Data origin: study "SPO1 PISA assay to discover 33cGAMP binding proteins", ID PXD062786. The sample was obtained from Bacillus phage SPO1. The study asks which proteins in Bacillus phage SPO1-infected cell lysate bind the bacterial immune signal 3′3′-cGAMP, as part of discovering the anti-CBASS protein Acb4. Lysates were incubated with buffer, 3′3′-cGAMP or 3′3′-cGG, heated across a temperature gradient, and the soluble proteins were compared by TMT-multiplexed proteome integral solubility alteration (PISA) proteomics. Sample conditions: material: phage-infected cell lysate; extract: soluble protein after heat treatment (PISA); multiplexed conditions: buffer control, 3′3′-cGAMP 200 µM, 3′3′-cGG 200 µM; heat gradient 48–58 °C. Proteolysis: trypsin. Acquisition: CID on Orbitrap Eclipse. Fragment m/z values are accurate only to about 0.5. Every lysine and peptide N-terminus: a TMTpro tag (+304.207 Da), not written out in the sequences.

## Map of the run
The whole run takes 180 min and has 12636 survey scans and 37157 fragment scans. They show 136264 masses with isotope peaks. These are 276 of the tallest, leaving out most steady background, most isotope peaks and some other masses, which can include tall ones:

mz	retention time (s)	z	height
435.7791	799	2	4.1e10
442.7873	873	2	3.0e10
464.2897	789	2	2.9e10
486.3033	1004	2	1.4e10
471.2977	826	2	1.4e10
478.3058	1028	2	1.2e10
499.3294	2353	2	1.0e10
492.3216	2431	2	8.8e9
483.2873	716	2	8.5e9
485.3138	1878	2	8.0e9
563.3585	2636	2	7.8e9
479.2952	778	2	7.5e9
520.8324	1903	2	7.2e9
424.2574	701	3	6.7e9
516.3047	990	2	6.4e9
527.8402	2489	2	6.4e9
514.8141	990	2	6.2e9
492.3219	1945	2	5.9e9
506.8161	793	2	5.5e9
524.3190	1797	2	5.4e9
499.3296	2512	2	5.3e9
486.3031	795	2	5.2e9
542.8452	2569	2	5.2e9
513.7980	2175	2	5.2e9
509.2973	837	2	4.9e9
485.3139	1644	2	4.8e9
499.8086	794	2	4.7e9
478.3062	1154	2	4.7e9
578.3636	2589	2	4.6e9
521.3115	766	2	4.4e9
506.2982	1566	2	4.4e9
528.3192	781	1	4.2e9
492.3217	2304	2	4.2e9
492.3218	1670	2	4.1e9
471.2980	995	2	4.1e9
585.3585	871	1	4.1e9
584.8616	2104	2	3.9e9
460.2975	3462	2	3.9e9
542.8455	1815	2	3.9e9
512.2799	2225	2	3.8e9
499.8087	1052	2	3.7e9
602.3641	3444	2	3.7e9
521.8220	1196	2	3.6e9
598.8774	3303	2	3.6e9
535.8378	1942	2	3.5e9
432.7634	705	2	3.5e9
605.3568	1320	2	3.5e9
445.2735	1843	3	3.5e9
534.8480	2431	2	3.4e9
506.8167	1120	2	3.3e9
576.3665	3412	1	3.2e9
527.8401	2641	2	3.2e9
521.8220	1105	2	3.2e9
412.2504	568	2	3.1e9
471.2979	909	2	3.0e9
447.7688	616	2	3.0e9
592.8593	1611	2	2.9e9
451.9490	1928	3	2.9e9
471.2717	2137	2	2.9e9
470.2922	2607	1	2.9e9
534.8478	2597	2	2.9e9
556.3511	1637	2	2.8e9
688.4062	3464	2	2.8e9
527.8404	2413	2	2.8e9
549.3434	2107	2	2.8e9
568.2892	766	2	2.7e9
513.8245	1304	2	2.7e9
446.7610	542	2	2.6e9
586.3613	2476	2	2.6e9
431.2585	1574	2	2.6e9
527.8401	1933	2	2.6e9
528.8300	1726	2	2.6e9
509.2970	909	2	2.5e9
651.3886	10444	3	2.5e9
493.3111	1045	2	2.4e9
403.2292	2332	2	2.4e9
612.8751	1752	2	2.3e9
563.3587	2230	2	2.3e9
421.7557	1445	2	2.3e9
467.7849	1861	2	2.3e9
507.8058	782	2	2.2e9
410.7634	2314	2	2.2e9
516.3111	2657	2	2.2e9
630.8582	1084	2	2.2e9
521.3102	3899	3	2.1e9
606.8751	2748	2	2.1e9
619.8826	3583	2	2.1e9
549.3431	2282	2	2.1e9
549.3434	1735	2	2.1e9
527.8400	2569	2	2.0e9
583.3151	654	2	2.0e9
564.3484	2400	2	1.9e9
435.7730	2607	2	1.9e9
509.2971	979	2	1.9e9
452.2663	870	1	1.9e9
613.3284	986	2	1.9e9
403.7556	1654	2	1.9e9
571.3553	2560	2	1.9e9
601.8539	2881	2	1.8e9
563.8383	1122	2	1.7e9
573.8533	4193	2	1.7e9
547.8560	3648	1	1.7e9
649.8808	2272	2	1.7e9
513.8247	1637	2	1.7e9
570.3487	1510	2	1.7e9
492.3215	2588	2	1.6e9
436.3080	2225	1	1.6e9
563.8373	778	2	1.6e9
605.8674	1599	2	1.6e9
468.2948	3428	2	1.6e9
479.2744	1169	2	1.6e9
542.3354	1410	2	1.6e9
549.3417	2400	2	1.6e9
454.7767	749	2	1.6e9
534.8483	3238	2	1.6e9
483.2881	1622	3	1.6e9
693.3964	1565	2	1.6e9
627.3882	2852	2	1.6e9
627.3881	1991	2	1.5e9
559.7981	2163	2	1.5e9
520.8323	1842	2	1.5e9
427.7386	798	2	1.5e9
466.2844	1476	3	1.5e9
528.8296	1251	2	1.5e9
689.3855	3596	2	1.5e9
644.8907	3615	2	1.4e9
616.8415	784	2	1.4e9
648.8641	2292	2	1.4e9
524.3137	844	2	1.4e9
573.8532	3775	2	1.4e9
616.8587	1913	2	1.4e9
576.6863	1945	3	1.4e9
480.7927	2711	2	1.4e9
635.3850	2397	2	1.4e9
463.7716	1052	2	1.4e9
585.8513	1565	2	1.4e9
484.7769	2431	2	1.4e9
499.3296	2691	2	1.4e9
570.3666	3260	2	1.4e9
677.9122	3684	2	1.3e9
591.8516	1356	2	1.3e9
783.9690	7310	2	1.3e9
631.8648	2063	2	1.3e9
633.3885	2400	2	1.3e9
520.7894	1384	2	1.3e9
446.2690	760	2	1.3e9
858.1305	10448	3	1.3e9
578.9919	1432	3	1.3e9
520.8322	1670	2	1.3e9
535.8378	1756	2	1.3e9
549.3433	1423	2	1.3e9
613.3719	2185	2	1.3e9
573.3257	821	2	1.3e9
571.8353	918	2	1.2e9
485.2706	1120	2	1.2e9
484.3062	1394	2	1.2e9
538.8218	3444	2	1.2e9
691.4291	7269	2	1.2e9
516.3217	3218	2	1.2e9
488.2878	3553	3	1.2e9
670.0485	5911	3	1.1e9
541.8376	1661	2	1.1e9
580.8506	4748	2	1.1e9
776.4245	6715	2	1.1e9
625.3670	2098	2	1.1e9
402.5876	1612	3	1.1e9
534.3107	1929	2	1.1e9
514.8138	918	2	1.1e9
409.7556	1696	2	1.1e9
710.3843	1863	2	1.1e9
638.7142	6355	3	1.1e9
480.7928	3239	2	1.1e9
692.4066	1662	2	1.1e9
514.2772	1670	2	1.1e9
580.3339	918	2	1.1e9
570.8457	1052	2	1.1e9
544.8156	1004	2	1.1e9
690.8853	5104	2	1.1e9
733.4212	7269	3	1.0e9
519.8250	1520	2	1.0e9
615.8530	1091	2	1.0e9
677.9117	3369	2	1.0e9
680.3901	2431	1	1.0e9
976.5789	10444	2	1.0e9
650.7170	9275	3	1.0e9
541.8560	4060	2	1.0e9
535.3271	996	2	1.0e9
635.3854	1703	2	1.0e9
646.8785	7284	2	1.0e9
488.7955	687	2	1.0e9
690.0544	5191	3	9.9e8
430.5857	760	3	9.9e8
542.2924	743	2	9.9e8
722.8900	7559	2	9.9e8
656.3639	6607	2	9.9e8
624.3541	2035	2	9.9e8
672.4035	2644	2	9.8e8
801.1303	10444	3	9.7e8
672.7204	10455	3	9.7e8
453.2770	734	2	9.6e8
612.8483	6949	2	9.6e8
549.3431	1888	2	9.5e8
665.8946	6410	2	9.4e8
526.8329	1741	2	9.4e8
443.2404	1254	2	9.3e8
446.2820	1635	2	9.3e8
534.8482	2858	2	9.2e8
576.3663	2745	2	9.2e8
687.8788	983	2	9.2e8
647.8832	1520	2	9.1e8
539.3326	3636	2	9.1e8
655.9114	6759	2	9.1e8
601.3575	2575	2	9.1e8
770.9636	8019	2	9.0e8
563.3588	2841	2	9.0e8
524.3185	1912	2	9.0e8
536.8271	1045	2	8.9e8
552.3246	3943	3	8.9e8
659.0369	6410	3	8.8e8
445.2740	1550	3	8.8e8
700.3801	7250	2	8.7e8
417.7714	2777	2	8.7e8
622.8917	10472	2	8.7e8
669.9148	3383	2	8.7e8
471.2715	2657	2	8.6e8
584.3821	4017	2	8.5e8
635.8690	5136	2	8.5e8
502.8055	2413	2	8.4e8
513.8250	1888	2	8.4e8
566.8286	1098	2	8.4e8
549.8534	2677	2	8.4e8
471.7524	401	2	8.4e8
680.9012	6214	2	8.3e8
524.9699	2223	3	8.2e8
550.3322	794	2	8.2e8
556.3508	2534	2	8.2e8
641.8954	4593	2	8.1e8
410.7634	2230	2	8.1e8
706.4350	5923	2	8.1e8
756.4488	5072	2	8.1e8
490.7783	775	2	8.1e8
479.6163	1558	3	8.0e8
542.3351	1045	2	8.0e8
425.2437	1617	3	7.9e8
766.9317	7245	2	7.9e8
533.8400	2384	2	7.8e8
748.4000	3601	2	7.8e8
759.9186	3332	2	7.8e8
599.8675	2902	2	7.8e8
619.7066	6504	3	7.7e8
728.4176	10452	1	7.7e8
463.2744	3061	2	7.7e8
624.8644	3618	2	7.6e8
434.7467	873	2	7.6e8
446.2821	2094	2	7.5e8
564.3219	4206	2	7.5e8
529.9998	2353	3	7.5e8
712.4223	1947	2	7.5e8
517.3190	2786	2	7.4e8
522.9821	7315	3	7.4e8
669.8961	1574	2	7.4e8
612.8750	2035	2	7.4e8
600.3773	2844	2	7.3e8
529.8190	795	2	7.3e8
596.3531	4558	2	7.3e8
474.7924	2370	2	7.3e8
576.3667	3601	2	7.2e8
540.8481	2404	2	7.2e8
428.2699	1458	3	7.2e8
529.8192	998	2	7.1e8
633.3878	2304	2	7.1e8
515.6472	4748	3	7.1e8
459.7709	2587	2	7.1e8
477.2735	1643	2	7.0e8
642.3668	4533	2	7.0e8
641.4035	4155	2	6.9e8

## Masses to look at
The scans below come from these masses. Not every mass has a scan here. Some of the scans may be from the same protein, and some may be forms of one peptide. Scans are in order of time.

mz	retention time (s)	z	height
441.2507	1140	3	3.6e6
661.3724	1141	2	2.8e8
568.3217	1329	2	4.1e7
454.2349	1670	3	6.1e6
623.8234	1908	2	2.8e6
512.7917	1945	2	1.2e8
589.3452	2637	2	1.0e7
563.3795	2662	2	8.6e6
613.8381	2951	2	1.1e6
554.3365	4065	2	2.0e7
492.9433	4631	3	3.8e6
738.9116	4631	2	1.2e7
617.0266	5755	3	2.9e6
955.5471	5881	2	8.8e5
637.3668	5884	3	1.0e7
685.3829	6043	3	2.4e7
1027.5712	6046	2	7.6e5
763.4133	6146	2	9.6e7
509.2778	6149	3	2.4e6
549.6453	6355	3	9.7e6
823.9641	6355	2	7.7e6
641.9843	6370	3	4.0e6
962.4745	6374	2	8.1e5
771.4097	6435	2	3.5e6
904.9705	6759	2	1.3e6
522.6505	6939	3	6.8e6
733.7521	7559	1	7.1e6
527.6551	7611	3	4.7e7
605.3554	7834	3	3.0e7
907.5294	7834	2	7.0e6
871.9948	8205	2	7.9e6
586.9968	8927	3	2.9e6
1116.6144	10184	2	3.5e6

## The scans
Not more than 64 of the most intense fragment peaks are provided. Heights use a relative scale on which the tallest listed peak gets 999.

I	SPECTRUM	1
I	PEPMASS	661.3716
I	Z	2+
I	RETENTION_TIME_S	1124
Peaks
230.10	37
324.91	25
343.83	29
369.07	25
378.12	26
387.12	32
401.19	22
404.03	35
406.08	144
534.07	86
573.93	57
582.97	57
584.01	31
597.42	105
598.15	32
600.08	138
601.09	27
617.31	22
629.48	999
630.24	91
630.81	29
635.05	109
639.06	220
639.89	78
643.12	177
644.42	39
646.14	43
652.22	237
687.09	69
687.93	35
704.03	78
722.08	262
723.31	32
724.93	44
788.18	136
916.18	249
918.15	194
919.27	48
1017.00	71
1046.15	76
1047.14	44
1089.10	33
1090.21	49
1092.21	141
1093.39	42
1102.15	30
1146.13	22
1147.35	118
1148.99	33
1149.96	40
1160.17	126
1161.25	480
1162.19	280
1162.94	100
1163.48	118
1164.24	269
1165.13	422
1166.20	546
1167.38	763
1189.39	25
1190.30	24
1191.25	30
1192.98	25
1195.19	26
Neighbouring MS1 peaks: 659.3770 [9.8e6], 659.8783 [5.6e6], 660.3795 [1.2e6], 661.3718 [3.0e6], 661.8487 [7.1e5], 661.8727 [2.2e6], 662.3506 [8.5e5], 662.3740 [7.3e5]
Peak identities:
- 378.12: a1+
- 404.03: y3+
- 406.08: b1+
- 534.07: b2+
- 582.97: y5-NH3+
- 600.08: y5+
- 601.09: y5+ M+1
- 635.05: b3+
- 652.22: p-H2O++
- 687.09: y6+
- 687.93: y6+ M+1
- 704.03: b4-H2O+
- 722.08: b4+
- 788.18: y7+
- 916.18: y8+
- 918.15: b6+
- 919.27: b6+ M+1
- 1046.15: b7+
- 1047.14: b7+ M+1
- 1147.35: b8+
Leading candidate: TQTSPVQTR
Estimated confidence: firm

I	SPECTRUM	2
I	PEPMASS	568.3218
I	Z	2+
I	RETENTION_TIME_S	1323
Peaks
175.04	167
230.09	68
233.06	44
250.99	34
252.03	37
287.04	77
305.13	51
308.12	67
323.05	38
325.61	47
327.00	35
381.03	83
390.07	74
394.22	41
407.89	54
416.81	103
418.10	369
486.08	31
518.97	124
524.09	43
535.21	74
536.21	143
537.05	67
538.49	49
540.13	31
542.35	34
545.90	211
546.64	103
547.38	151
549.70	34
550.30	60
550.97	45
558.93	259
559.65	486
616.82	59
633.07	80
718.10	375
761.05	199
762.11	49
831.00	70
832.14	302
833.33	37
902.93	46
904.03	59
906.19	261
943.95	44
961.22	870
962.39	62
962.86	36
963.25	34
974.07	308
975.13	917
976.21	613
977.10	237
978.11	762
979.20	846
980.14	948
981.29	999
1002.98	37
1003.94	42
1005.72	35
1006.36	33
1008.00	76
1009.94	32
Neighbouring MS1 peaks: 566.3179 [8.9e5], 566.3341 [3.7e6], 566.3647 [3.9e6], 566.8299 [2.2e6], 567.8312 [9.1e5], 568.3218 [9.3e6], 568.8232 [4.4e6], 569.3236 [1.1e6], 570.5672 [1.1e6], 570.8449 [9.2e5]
Peak identities:
- 175.04: y1+
- 390.07: a1+
- 418.10: b1+
- 518.97: b2+
- 558.93: p-H2O++
- 633.07: b3+
- 718.10: y6+
- 761.05: b4+
- 762.11: b4+ M+1
- 832.14: b5+
- 833.33: b5+ M+1
- 961.22: b6+
- 962.39: b6+ M+1
Leading candidate: LTNQAER
Estimated confidence: good

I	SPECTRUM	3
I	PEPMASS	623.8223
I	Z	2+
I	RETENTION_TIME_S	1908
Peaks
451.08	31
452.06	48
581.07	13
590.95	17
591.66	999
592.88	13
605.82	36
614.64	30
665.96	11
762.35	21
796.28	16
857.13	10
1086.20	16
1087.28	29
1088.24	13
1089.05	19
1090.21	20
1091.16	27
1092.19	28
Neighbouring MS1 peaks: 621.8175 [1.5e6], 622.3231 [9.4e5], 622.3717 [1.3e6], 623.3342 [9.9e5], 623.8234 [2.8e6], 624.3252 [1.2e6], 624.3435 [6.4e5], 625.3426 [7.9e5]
Peak identities:
- 452.06: b1+
- 614.64: p-H2O++
Leading candidate: M[Oxidation]EYINTR
Estimated confidence: tentative

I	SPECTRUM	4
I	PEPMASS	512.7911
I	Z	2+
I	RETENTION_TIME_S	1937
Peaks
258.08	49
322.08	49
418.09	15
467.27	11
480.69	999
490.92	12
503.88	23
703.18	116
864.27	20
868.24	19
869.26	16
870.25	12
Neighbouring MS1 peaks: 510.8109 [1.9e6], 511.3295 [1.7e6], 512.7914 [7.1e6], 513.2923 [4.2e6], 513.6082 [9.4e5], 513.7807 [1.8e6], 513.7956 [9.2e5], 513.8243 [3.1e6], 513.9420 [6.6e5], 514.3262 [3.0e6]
Peak identities: none
Leading candidate: no peptide assigned

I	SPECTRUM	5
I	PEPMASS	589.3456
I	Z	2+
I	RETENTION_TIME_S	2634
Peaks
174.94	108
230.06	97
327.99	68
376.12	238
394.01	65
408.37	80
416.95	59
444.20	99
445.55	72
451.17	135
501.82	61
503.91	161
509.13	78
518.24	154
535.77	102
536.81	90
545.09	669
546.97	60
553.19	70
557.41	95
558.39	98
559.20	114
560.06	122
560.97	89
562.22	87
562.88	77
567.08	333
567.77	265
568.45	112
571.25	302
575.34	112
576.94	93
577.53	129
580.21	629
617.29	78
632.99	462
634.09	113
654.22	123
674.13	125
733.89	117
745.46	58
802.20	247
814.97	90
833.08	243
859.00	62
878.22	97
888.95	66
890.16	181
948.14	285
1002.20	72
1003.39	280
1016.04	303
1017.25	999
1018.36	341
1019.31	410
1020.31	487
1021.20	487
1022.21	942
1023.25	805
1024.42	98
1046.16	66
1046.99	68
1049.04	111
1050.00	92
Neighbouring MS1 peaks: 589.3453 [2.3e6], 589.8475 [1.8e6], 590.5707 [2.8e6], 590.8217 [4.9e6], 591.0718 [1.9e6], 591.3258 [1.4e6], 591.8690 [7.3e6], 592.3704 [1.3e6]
Peak identities:
- 174.94: y1+
- 327.99: y3-NH3+
- 376.12: b1+
- 444.20: y4+
- 503.91: b3+
- 545.09: y5+
- 580.21: p-H2O++
- 632.99: b4+
- 634.09: b4+ M+1
- 674.13: y6+
- 802.20: y8+
- 833.08: b6+
- 890.16: b7+
- 1003.39: b8+
Leading candidate: AGAETVGLR
Estimated confidence: firm

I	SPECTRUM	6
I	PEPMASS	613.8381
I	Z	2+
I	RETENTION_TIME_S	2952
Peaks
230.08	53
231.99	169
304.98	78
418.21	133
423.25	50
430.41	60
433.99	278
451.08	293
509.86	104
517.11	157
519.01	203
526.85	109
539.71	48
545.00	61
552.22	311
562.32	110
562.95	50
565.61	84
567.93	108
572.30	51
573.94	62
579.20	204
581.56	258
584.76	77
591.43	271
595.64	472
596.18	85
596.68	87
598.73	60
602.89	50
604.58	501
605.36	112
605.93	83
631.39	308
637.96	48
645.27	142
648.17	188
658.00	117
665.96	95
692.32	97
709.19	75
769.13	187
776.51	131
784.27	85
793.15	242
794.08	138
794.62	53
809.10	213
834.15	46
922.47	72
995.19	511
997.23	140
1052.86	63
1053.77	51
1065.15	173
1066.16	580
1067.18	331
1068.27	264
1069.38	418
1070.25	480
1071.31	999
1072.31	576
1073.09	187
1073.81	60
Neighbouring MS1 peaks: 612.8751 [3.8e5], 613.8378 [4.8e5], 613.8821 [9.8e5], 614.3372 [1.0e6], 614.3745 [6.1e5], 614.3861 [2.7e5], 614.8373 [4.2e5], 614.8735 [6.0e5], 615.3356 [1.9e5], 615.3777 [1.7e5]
Peak identities:
- 231.99: y2+
- 418.21: b1+
- 519.01: b2+
- 602.89: y5-H2O+
- 604.58: p-H2O++
- 605.93: b3+
- 769.13: b4+
- 809.10: y7+
- 995.19: b6+
Leading candidate: LTSYPEGR
Estimated confidence: good

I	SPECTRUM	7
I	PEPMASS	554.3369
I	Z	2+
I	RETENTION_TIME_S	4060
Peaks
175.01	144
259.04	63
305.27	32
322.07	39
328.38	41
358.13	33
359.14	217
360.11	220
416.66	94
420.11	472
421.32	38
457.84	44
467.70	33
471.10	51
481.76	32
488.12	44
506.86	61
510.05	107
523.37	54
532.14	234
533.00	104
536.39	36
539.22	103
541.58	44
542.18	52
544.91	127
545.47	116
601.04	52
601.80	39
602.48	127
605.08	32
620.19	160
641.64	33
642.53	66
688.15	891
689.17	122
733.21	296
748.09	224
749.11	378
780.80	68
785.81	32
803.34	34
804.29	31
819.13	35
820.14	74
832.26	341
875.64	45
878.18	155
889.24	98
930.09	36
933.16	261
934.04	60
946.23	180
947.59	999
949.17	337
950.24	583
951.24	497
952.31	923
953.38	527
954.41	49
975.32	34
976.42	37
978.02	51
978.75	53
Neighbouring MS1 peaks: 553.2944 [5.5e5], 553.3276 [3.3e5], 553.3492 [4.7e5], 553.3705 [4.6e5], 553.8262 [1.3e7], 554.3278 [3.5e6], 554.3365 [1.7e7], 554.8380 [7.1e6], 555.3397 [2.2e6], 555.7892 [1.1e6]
Peak identities:
- 175.01: y1+
- 259.04: y2-NH3+
- 420.11: b1+
- 471.10: y4-NH3+
- 488.12: y4+
- 544.91: p-H2O++
- 620.19: b3+
- 688.15: y6+
- 689.17: y6+ M+1
- 733.21: b4+
- 832.26: b5+
- 933.16: b6+
- 934.04: b6+ M+1
Leading candidate: DSILVTR
Estimated confidence: firm

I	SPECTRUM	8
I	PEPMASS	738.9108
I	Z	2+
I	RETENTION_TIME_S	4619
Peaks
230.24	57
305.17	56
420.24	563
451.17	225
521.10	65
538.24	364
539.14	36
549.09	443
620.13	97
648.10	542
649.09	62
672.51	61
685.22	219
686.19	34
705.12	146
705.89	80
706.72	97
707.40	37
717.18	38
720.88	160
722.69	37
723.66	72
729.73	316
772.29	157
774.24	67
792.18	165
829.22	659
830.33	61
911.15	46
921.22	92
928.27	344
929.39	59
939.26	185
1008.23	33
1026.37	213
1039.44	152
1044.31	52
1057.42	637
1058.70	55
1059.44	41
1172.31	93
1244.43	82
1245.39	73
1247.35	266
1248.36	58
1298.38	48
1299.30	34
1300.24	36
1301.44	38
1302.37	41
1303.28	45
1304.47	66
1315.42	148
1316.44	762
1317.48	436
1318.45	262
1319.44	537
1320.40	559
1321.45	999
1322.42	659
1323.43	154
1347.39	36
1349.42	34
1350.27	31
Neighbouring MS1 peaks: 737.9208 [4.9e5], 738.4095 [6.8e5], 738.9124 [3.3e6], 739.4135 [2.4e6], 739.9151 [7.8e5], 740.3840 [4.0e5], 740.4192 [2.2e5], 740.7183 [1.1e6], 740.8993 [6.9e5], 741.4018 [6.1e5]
Peak identities:
- 420.24: b1+
- 451.17: y1+
- 538.24: y2+
- 539.14: y2+ M+1
- 549.09: b2+
- 620.13: a3+
- 648.10: b3+
- 649.09: b3+ M+1
- 685.22: y3+
- 686.19: y3+ M+1
- 705.12: b4+
- 729.73: p-H2O++
- 772.29: y4+
- 774.24: b5-H2O+
- 792.18: b5+
- 829.22: y5+
- 830.33: y5+ M+1
- 921.22: b6-H2O+
- 928.27: y6+
- 929.39: y6+ M+1
- 939.26: b6+
- 1008.23: b7-H2O+
- 1026.37: b7+
- 1039.44: y7-H2O+
- 1057.42: y7+
Leading candidate: DEVGSFSK
Estimated confidence: firm

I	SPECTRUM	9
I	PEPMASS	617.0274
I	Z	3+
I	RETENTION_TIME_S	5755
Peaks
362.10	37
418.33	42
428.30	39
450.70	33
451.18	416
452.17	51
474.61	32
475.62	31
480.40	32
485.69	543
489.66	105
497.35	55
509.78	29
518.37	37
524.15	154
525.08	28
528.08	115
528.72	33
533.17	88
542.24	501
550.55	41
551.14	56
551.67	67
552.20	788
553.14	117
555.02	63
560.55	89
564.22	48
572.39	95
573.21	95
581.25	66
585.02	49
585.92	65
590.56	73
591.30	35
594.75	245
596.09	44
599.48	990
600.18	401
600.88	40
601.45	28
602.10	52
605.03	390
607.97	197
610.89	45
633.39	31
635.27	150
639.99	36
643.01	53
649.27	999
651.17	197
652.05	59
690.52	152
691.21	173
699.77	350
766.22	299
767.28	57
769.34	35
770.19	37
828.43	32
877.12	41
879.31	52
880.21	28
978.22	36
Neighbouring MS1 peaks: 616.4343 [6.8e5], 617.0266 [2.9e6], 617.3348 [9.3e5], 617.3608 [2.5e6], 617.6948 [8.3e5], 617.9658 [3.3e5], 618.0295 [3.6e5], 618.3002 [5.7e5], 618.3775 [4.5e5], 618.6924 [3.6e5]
Peak identities:
- 451.18: y1+
- 452.17: y1+ M+1
- 485.69: b6++
- 533.17: b7-H2O++
- 542.24: b7++
- 552.20: y2+
- 553.14: y2+ M+1
- 599.48: b8++
- 649.27: b9++
- 651.17: y3+
- 652.05: y3+ M+1
- 691.21: b10-NH3++ or b10-H2O++
- 699.77: b10++
- 766.22: y4+
- 767.28: y4+ M+1
- 879.31: y5+
- 880.21: y5+ M+1
Leading candidate: LHSVNDLDVTK
Estimated confidence: firm

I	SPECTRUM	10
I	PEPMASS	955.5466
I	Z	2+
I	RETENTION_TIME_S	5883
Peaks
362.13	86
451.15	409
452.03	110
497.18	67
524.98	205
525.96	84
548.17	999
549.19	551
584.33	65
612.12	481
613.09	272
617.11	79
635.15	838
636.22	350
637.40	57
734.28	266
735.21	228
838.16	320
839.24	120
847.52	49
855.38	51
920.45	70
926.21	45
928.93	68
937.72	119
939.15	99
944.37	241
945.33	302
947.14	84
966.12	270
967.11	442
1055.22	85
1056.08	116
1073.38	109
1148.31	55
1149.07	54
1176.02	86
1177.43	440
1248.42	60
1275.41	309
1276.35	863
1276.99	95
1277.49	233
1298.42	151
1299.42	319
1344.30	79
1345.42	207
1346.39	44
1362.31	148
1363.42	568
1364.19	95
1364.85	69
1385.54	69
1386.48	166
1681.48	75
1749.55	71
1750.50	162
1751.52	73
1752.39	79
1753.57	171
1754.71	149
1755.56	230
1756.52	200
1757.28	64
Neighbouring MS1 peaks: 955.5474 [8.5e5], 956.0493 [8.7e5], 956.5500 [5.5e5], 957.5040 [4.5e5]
Peak identities:
- 362.13: b1+
- 451.15: y1+
- 452.03: y1+ M+1
- 497.18: a2+
- 524.98: b2+
- 525.96: b2+ M+1
- 548.17: y2+
- 612.12: b3+
- 617.11: y3-H2O+
- 635.15: y3+
- 636.22: y3+ M+1
- 734.28: y4+
- 838.16: b5+
- 839.24: b5+ M+1
- 847.52: y5+
- 944.37: y6+
- 947.14: p-NH3++
- 966.12: b6+
- 1148.31: a8+
- 1275.41: b9+
- 1298.42: y9+
- 1345.42: b10-NH3+
- 1346.39: b10-NH3+ M+1
- 1385.54: y10+
Leading candidate: GYSPEQPIVSPK
Estimated confidence: firm

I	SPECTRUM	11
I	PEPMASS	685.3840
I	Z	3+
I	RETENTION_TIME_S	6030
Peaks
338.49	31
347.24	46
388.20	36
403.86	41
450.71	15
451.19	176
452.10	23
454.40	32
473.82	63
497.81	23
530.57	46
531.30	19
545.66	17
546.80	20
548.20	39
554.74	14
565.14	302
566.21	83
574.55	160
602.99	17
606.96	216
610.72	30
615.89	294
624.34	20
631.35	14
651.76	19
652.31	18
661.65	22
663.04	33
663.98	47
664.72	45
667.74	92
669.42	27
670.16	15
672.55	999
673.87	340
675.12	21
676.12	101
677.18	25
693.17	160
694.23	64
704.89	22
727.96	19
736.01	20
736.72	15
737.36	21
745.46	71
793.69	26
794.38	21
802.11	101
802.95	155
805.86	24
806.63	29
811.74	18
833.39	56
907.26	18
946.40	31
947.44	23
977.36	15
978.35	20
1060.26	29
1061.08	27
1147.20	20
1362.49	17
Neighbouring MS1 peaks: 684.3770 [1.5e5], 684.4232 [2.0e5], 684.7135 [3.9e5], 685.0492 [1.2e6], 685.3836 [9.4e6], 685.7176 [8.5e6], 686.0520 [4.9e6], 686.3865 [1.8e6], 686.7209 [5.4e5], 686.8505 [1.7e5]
Peak identities:
- 347.24: y3++
- 403.86: y4++
- 451.19: y1+
- 452.10: y1+ M+1
- 473.82: b6++
- 497.81: y6++
- 530.57: b7++
- 548.20: y2-NH3+
- 565.14: y2+
- 566.21: y2+ M+1
- 574.55: b8++
- 615.89: b9-H2O++
- 672.55: b10-H2O++
- 693.17: y3+
- 694.23: y3+ M+1
- 745.46: b11++
- 802.11: b12++
- 833.39: b5+
- 946.40: b6+
- 947.44: b6+ M+1
- 1060.26: b7+
Leading candidate: GNVEELNSTLQNK
Estimated confidence: firm

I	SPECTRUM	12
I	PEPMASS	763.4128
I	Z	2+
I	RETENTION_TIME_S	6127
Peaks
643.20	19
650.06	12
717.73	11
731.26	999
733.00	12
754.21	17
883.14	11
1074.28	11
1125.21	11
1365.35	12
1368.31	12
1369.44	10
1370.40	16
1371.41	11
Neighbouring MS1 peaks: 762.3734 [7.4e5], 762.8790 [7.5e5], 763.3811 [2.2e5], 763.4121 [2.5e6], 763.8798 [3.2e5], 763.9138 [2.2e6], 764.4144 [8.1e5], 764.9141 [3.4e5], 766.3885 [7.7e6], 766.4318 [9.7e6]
Peak identities:
- 883.14: b5+
Leading candidate: M[Oxidation]SNTELELLR
Estimated confidence: good

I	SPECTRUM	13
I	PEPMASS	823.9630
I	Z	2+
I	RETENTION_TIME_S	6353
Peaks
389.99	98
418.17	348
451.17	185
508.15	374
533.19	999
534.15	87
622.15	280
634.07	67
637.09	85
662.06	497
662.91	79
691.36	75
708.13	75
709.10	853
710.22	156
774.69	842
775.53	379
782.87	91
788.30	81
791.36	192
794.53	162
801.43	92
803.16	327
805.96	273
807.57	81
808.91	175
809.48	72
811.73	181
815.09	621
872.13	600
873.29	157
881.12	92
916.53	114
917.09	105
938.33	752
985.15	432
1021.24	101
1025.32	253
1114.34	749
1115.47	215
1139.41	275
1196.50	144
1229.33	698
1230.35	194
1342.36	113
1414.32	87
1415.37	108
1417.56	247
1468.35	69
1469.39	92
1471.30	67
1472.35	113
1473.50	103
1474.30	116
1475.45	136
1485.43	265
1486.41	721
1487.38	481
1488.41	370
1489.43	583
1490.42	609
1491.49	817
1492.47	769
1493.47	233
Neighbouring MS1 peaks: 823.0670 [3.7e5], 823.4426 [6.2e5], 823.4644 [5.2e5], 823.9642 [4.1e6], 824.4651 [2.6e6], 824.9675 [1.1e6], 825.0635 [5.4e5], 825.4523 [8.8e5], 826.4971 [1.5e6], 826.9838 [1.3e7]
Peak identities:
- 389.99: a1+
- 418.17: b1+
- 451.17: y1+
- 508.15: y2+
- 533.19: b2+
- 534.15: b2+ M+1
- 622.15: y3+
- 634.07: a3+
- 662.06: b3+
- 662.91: b3+ M+1
- 691.36: y4-H2O+
- 709.10: y4+
- 710.22: y4+ M+1
- 815.09: p-H2O++
- 872.13: y5+
- 873.29: y5+ M+1
- 938.33: b5+
- 985.15: y6+
- 1025.32: b6+
- 1114.34: y7+
- 1115.47: y7+ M+1
- 1139.41: b7+
- 1196.50: b8+
- 1229.33: y8+
- 1230.35: y8+ M+1
Leading candidate: IDELYSNGK
Estimated confidence: firm

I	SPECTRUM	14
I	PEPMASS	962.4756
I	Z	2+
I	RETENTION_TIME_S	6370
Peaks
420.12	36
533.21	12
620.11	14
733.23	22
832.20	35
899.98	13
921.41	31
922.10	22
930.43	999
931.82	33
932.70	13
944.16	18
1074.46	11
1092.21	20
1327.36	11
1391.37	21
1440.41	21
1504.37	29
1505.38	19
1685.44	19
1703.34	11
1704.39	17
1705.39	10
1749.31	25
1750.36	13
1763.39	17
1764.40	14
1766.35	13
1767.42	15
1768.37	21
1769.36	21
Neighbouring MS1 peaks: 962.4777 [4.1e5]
Peak identities:
- 420.12: b1+
- 620.11: b3+
- 733.23: b4+
- 1074.46: b7+
- 1391.37: y11+
- 1504.37: y12+
- 1505.38: y12+ M+1
Leading candidate: DISLVQNSYM[Oxidation]YDR
Estimated confidence: good

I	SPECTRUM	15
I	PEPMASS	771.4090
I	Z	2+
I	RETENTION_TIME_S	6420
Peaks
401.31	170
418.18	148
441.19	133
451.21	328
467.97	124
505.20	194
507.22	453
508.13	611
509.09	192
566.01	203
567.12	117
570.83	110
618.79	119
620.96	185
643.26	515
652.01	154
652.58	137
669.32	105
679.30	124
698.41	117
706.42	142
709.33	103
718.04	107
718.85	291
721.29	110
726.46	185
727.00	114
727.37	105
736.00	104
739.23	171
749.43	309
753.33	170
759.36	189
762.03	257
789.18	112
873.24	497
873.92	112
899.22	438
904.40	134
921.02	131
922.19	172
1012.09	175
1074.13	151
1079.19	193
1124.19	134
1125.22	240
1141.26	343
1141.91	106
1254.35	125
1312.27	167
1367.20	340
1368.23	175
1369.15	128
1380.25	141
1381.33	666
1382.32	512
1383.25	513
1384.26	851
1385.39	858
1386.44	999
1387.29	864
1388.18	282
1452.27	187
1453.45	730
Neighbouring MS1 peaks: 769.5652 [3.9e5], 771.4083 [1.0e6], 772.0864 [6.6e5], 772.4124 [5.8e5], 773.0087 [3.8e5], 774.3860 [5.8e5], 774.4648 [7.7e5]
Peak identities:
- 401.31: y3+
- 467.97: b1+
- 643.26: y5+
- 652.01: b3-NH3+
- 669.32: b3+
- 753.33: b4-NH3+
- 762.03: p-H2O++
- 873.24: y7+
- 899.22: b5+
- 1141.26: b7+
- 1254.35: b8+
Leading candidate: M[Dioxidation]SNTELELLR
Estimated confidence: tentative

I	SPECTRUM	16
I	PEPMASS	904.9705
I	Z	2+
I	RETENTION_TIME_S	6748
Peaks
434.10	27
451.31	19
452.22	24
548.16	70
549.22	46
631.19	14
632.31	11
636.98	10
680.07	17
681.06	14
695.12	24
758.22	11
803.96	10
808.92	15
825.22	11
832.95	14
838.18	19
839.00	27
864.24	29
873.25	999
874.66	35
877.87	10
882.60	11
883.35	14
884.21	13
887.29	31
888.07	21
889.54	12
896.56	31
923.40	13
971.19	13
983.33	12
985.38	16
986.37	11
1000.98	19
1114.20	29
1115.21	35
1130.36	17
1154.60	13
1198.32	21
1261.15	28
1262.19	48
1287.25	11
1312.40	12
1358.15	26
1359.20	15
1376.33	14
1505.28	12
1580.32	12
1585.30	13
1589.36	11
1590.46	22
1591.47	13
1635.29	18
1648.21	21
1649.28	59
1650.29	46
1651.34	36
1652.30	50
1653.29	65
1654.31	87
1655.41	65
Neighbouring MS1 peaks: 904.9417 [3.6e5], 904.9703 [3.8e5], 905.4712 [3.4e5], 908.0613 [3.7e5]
Peak identities:
- 548.16: y2+
- 695.12: y3+
- 1114.20: b7+
- 1261.15: b8+
Leading candidate: EAGFEFEM[Oxidation]PK
Estimated confidence: good

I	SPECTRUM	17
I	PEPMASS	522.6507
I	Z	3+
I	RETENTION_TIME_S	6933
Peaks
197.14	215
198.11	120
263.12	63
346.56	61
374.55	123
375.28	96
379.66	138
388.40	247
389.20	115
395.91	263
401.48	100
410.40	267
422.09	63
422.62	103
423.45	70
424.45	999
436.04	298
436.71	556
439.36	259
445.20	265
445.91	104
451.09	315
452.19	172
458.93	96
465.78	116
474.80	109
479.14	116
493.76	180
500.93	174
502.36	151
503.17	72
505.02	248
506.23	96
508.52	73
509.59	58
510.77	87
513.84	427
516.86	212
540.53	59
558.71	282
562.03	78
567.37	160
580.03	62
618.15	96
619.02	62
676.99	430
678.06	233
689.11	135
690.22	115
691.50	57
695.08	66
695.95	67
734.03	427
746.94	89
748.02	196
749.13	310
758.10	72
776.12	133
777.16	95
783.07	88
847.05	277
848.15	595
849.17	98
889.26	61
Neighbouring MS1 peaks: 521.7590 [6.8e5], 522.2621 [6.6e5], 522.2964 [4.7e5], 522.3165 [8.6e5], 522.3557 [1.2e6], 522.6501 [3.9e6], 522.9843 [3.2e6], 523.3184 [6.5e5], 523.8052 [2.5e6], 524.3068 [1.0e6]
Peak identities: none
Leading candidate: unassigned

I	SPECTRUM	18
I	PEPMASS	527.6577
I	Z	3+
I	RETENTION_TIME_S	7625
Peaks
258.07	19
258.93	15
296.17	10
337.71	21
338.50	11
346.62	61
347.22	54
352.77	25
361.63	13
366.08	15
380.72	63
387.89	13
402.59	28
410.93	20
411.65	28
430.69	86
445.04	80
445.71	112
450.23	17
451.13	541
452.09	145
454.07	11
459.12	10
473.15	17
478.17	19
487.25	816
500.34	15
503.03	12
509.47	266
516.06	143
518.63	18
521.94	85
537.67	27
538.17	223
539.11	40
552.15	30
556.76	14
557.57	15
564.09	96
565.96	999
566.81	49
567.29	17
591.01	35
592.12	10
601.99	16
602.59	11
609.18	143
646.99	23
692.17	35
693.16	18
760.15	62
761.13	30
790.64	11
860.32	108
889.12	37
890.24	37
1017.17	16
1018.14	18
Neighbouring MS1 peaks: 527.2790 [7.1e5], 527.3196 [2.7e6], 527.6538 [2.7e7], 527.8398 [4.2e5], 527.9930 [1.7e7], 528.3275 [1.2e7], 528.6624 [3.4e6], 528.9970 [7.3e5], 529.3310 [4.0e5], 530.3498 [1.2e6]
Peak identities:
- 346.62: y3++
- 380.72: b4++
- 445.71: b5++
- 451.13: y1+
- 452.09: y1+ M+1
- 509.47: b6++
- 564.09: y2+
- 565.96: b7++
- 646.99: b3+
- 692.17: y3+
- 693.16: y3+ M+1
- 760.15: b4+
- 761.13: b4+ M+1
- 889.12: b5+
Leading candidate: LDNIEQLK
Estimated confidence: good

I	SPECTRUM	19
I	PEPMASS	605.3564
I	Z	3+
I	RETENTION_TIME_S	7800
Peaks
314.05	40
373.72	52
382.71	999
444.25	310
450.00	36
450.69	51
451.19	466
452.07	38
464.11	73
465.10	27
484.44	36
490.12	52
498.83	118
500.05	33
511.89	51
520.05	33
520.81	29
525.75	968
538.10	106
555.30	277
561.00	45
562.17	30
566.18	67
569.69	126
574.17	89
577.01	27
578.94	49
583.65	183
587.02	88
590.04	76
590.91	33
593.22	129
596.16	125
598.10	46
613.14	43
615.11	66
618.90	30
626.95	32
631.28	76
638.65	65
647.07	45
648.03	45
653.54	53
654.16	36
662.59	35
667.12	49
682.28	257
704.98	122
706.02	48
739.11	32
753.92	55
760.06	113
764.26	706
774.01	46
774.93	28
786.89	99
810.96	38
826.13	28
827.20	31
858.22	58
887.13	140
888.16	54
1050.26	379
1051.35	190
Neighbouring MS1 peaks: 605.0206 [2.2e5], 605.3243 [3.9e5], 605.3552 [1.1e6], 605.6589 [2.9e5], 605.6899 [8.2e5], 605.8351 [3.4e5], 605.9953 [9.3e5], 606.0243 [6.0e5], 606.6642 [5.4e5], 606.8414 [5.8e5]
Peak identities:
- 382.71: y4++
- 444.25: b5++
- 451.19: y1+
- 452.07: y1+ M+1
- 464.11: y5++
- 525.75: b6++
- 538.10: y2+
- 574.17: b7++
- 667.12: y3+
- 682.28: b9++ or y9-H2O++
- 764.26: y4+
- 887.13: b5+
- 888.16: b5+ M+1
- 1050.26: b6+
- 1051.35: b6+ M+1
Leading candidate: QLVELYPESK
Estimated confidence: firm

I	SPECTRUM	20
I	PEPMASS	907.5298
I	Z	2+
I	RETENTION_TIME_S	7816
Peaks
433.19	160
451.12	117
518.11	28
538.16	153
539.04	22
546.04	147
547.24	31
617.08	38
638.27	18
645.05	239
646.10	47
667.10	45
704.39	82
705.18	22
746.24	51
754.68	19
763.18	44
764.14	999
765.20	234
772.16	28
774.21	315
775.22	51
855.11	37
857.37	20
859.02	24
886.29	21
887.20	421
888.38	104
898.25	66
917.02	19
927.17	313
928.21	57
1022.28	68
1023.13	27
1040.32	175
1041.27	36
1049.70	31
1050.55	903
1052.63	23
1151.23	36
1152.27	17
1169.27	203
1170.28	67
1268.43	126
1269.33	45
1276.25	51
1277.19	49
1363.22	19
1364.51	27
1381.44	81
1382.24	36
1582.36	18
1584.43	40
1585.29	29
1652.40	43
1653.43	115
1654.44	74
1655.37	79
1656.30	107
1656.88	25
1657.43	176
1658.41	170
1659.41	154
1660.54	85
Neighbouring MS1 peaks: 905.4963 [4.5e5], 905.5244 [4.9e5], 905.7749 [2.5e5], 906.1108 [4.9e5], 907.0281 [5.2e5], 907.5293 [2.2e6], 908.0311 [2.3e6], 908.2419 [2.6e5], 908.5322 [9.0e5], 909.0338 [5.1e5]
Same neutral mass as scan 19, in a different charge state and at about the same time. The peaks in common include scan 19's b5+, b6+, y1+, y2+, y3+ and y4+.
Peak identities:
- 433.19: b1+
- 451.12: y1+
- 518.11: a2+
- 538.16: y2+
- 539.04: y2+ M+1
- 546.04: b2+
- 617.08: a3+
- 645.05: b3+
- 646.10: b3+ M+1
- 667.10: y3+
- 764.14: y4+
- 765.20: y4+ M+1
- 774.21: b4+
- 775.22: b4+ M+1
- 887.20: b5+
- 888.38: b5+ M+1
- 898.25: p-H2O++
- 927.17: y5+
- 928.21: y5+ M+1
- 1040.32: y6+
- 1041.27: y6+ M+1
- 1050.55: b6+
- 1151.23: y7-H2O+
- 1169.27: y7+
- 1170.28: y7+ M+1
- 1268.43: y8+
- 1269.33: y8+ M+1
- 1276.25: b8+
- 1277.19: b8+ M+1
- 1364.51: y9-NH3+
- 1381.44: y9+
Leading candidate: QLVELYPESK
Estimated confidence: firm

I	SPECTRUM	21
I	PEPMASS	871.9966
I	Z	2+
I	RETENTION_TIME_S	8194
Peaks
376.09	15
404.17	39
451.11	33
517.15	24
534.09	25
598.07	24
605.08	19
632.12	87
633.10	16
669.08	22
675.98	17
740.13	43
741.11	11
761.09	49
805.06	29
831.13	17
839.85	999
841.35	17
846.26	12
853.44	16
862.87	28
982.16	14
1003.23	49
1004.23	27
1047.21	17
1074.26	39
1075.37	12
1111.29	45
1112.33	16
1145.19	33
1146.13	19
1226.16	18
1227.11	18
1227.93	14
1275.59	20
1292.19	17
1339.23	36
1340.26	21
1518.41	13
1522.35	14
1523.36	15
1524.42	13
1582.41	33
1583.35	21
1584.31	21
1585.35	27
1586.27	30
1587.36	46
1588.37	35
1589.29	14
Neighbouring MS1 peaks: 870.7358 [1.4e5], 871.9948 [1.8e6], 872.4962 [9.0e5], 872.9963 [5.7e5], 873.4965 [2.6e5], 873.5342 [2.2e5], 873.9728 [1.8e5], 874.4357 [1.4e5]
Peak identities:
- 404.17: b1+
- 451.11: y1+
- 517.15: b2+
- 598.07: y2+
- 632.12: b3+
- 633.10: b3+ M+1
- 669.08: y3+
- 740.13: y4+
- 741.11: y4+ M+1
- 761.09: b4+
- 862.87: p-H2O++
- 1003.23: b6+
- 1004.23: b6+ M+1
- 1074.26: b7+
- 1075.37: b7+ M+1
- 1111.29: y7+
- 1112.33: y7+ M+1
- 1145.19: b8+
- 1146.13: b8+ M+1
- 1339.23: y9+
- 1340.26: y9+ M+1
Leading candidate: VIDEIEAAM[Oxidation]K
Estimated confidence: firm

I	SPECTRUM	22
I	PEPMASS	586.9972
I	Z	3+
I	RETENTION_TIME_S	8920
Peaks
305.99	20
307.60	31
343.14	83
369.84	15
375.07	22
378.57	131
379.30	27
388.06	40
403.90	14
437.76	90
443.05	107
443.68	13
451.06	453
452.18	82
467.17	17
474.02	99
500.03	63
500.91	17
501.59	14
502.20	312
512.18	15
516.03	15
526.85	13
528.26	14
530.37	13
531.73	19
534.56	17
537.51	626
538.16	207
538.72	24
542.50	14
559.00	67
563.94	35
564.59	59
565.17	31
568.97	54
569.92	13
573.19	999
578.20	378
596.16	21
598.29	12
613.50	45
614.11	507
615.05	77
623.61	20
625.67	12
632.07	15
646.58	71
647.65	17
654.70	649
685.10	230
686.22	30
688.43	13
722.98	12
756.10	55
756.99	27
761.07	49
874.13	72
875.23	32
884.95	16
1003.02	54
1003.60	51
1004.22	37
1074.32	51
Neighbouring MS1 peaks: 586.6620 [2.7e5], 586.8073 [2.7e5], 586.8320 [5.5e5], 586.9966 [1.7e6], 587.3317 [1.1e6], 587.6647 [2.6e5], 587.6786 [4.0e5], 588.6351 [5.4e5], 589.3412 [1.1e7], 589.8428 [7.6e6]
Compared with scan 21, this peptide measures about 15.99 Da heavier. Shared peaks include scan 21's b4+, b7+ and y1+. Shifted by that mass: scan 21's y2+ to 614.11, y3+ to 685.10, y4+ to 756.10.
Peak identities:
- 343.14: y3++
- 378.57: y4++
- 437.76: b5++
- 443.05: y5++
- 451.06: y1+
- 452.18: y1+ M+1
- 502.20: b6++
- 537.51: b7++
- 573.19: b8++
- 596.16: y2-H2O+
- 614.11: y2+
- 615.05: y2+ M+1
- 654.70: b9++
- 685.10: y3+
- 686.22: y3+ M+1
- 756.10: y4+
- 756.99: y4+ M+1
- 761.07: b4+
- 874.13: b5+
- 875.23: b5+ M+1
- 1074.32: b7+
Leading candidate: VIDEIEAAM[Dioxidation]K
Estimated confidence: good

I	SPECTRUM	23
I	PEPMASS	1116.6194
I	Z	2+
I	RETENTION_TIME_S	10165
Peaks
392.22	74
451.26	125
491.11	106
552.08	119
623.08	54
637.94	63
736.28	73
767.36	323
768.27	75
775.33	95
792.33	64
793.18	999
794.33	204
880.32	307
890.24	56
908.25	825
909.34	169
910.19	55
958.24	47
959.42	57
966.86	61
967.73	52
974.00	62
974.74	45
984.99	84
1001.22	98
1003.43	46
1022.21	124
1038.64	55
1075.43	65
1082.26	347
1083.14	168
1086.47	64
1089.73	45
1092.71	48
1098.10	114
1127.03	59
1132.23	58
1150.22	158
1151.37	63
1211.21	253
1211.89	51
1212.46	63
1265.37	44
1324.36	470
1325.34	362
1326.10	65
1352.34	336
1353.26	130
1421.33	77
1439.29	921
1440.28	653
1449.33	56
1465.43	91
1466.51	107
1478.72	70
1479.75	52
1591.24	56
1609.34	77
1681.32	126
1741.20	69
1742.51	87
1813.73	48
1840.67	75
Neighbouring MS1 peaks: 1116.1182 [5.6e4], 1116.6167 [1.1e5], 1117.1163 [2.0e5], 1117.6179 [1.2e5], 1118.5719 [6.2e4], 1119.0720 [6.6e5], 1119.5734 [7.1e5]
Peak identities: none
Leading candidate: unidentified

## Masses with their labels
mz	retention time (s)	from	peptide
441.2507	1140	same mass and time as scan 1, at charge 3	TQTSPVQTR
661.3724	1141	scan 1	TQTSPVQTR
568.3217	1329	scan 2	LTNQAER
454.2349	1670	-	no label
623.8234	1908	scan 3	M[Oxidation]EYINTR (only a guess)
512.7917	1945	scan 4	no label
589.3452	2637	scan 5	AGAETVGLR
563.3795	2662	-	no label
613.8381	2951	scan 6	LTSYPEGR
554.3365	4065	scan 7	DSILVTR
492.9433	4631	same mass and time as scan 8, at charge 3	DEVGSFSK
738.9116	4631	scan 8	DEVGSFSK
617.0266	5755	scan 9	LHSVNDLDVTK
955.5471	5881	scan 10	GYSPEQPIVSPK
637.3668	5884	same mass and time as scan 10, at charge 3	GYSPEQPIVSPK
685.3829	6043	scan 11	GNVEELNSTLQNK
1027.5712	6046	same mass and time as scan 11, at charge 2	GNVEELNSTLQNK
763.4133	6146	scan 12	M[Oxidation]SNTELELLR
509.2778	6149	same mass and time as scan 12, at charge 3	M[Oxidation]SNTELELLR
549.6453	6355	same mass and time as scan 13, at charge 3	IDELYSNGK
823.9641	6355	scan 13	IDELYSNGK
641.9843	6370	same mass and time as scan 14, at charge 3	DISLVQNSYM[Oxidation]YDR
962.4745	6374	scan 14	DISLVQNSYM[Oxidation]YDR
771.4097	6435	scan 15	M[Dioxidation]SNTELELLR (only a guess)
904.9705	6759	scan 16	EAGFEFEM[Oxidation]PK
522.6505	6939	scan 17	no label
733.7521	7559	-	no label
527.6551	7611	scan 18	LDNIEQLK
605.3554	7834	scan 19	QLVELYPESK
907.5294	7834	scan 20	QLVELYPESK
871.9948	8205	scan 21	VIDEIEAAM[Oxidation]K
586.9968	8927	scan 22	VIDEIEAAM[Dioxidation]K
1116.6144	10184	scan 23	no label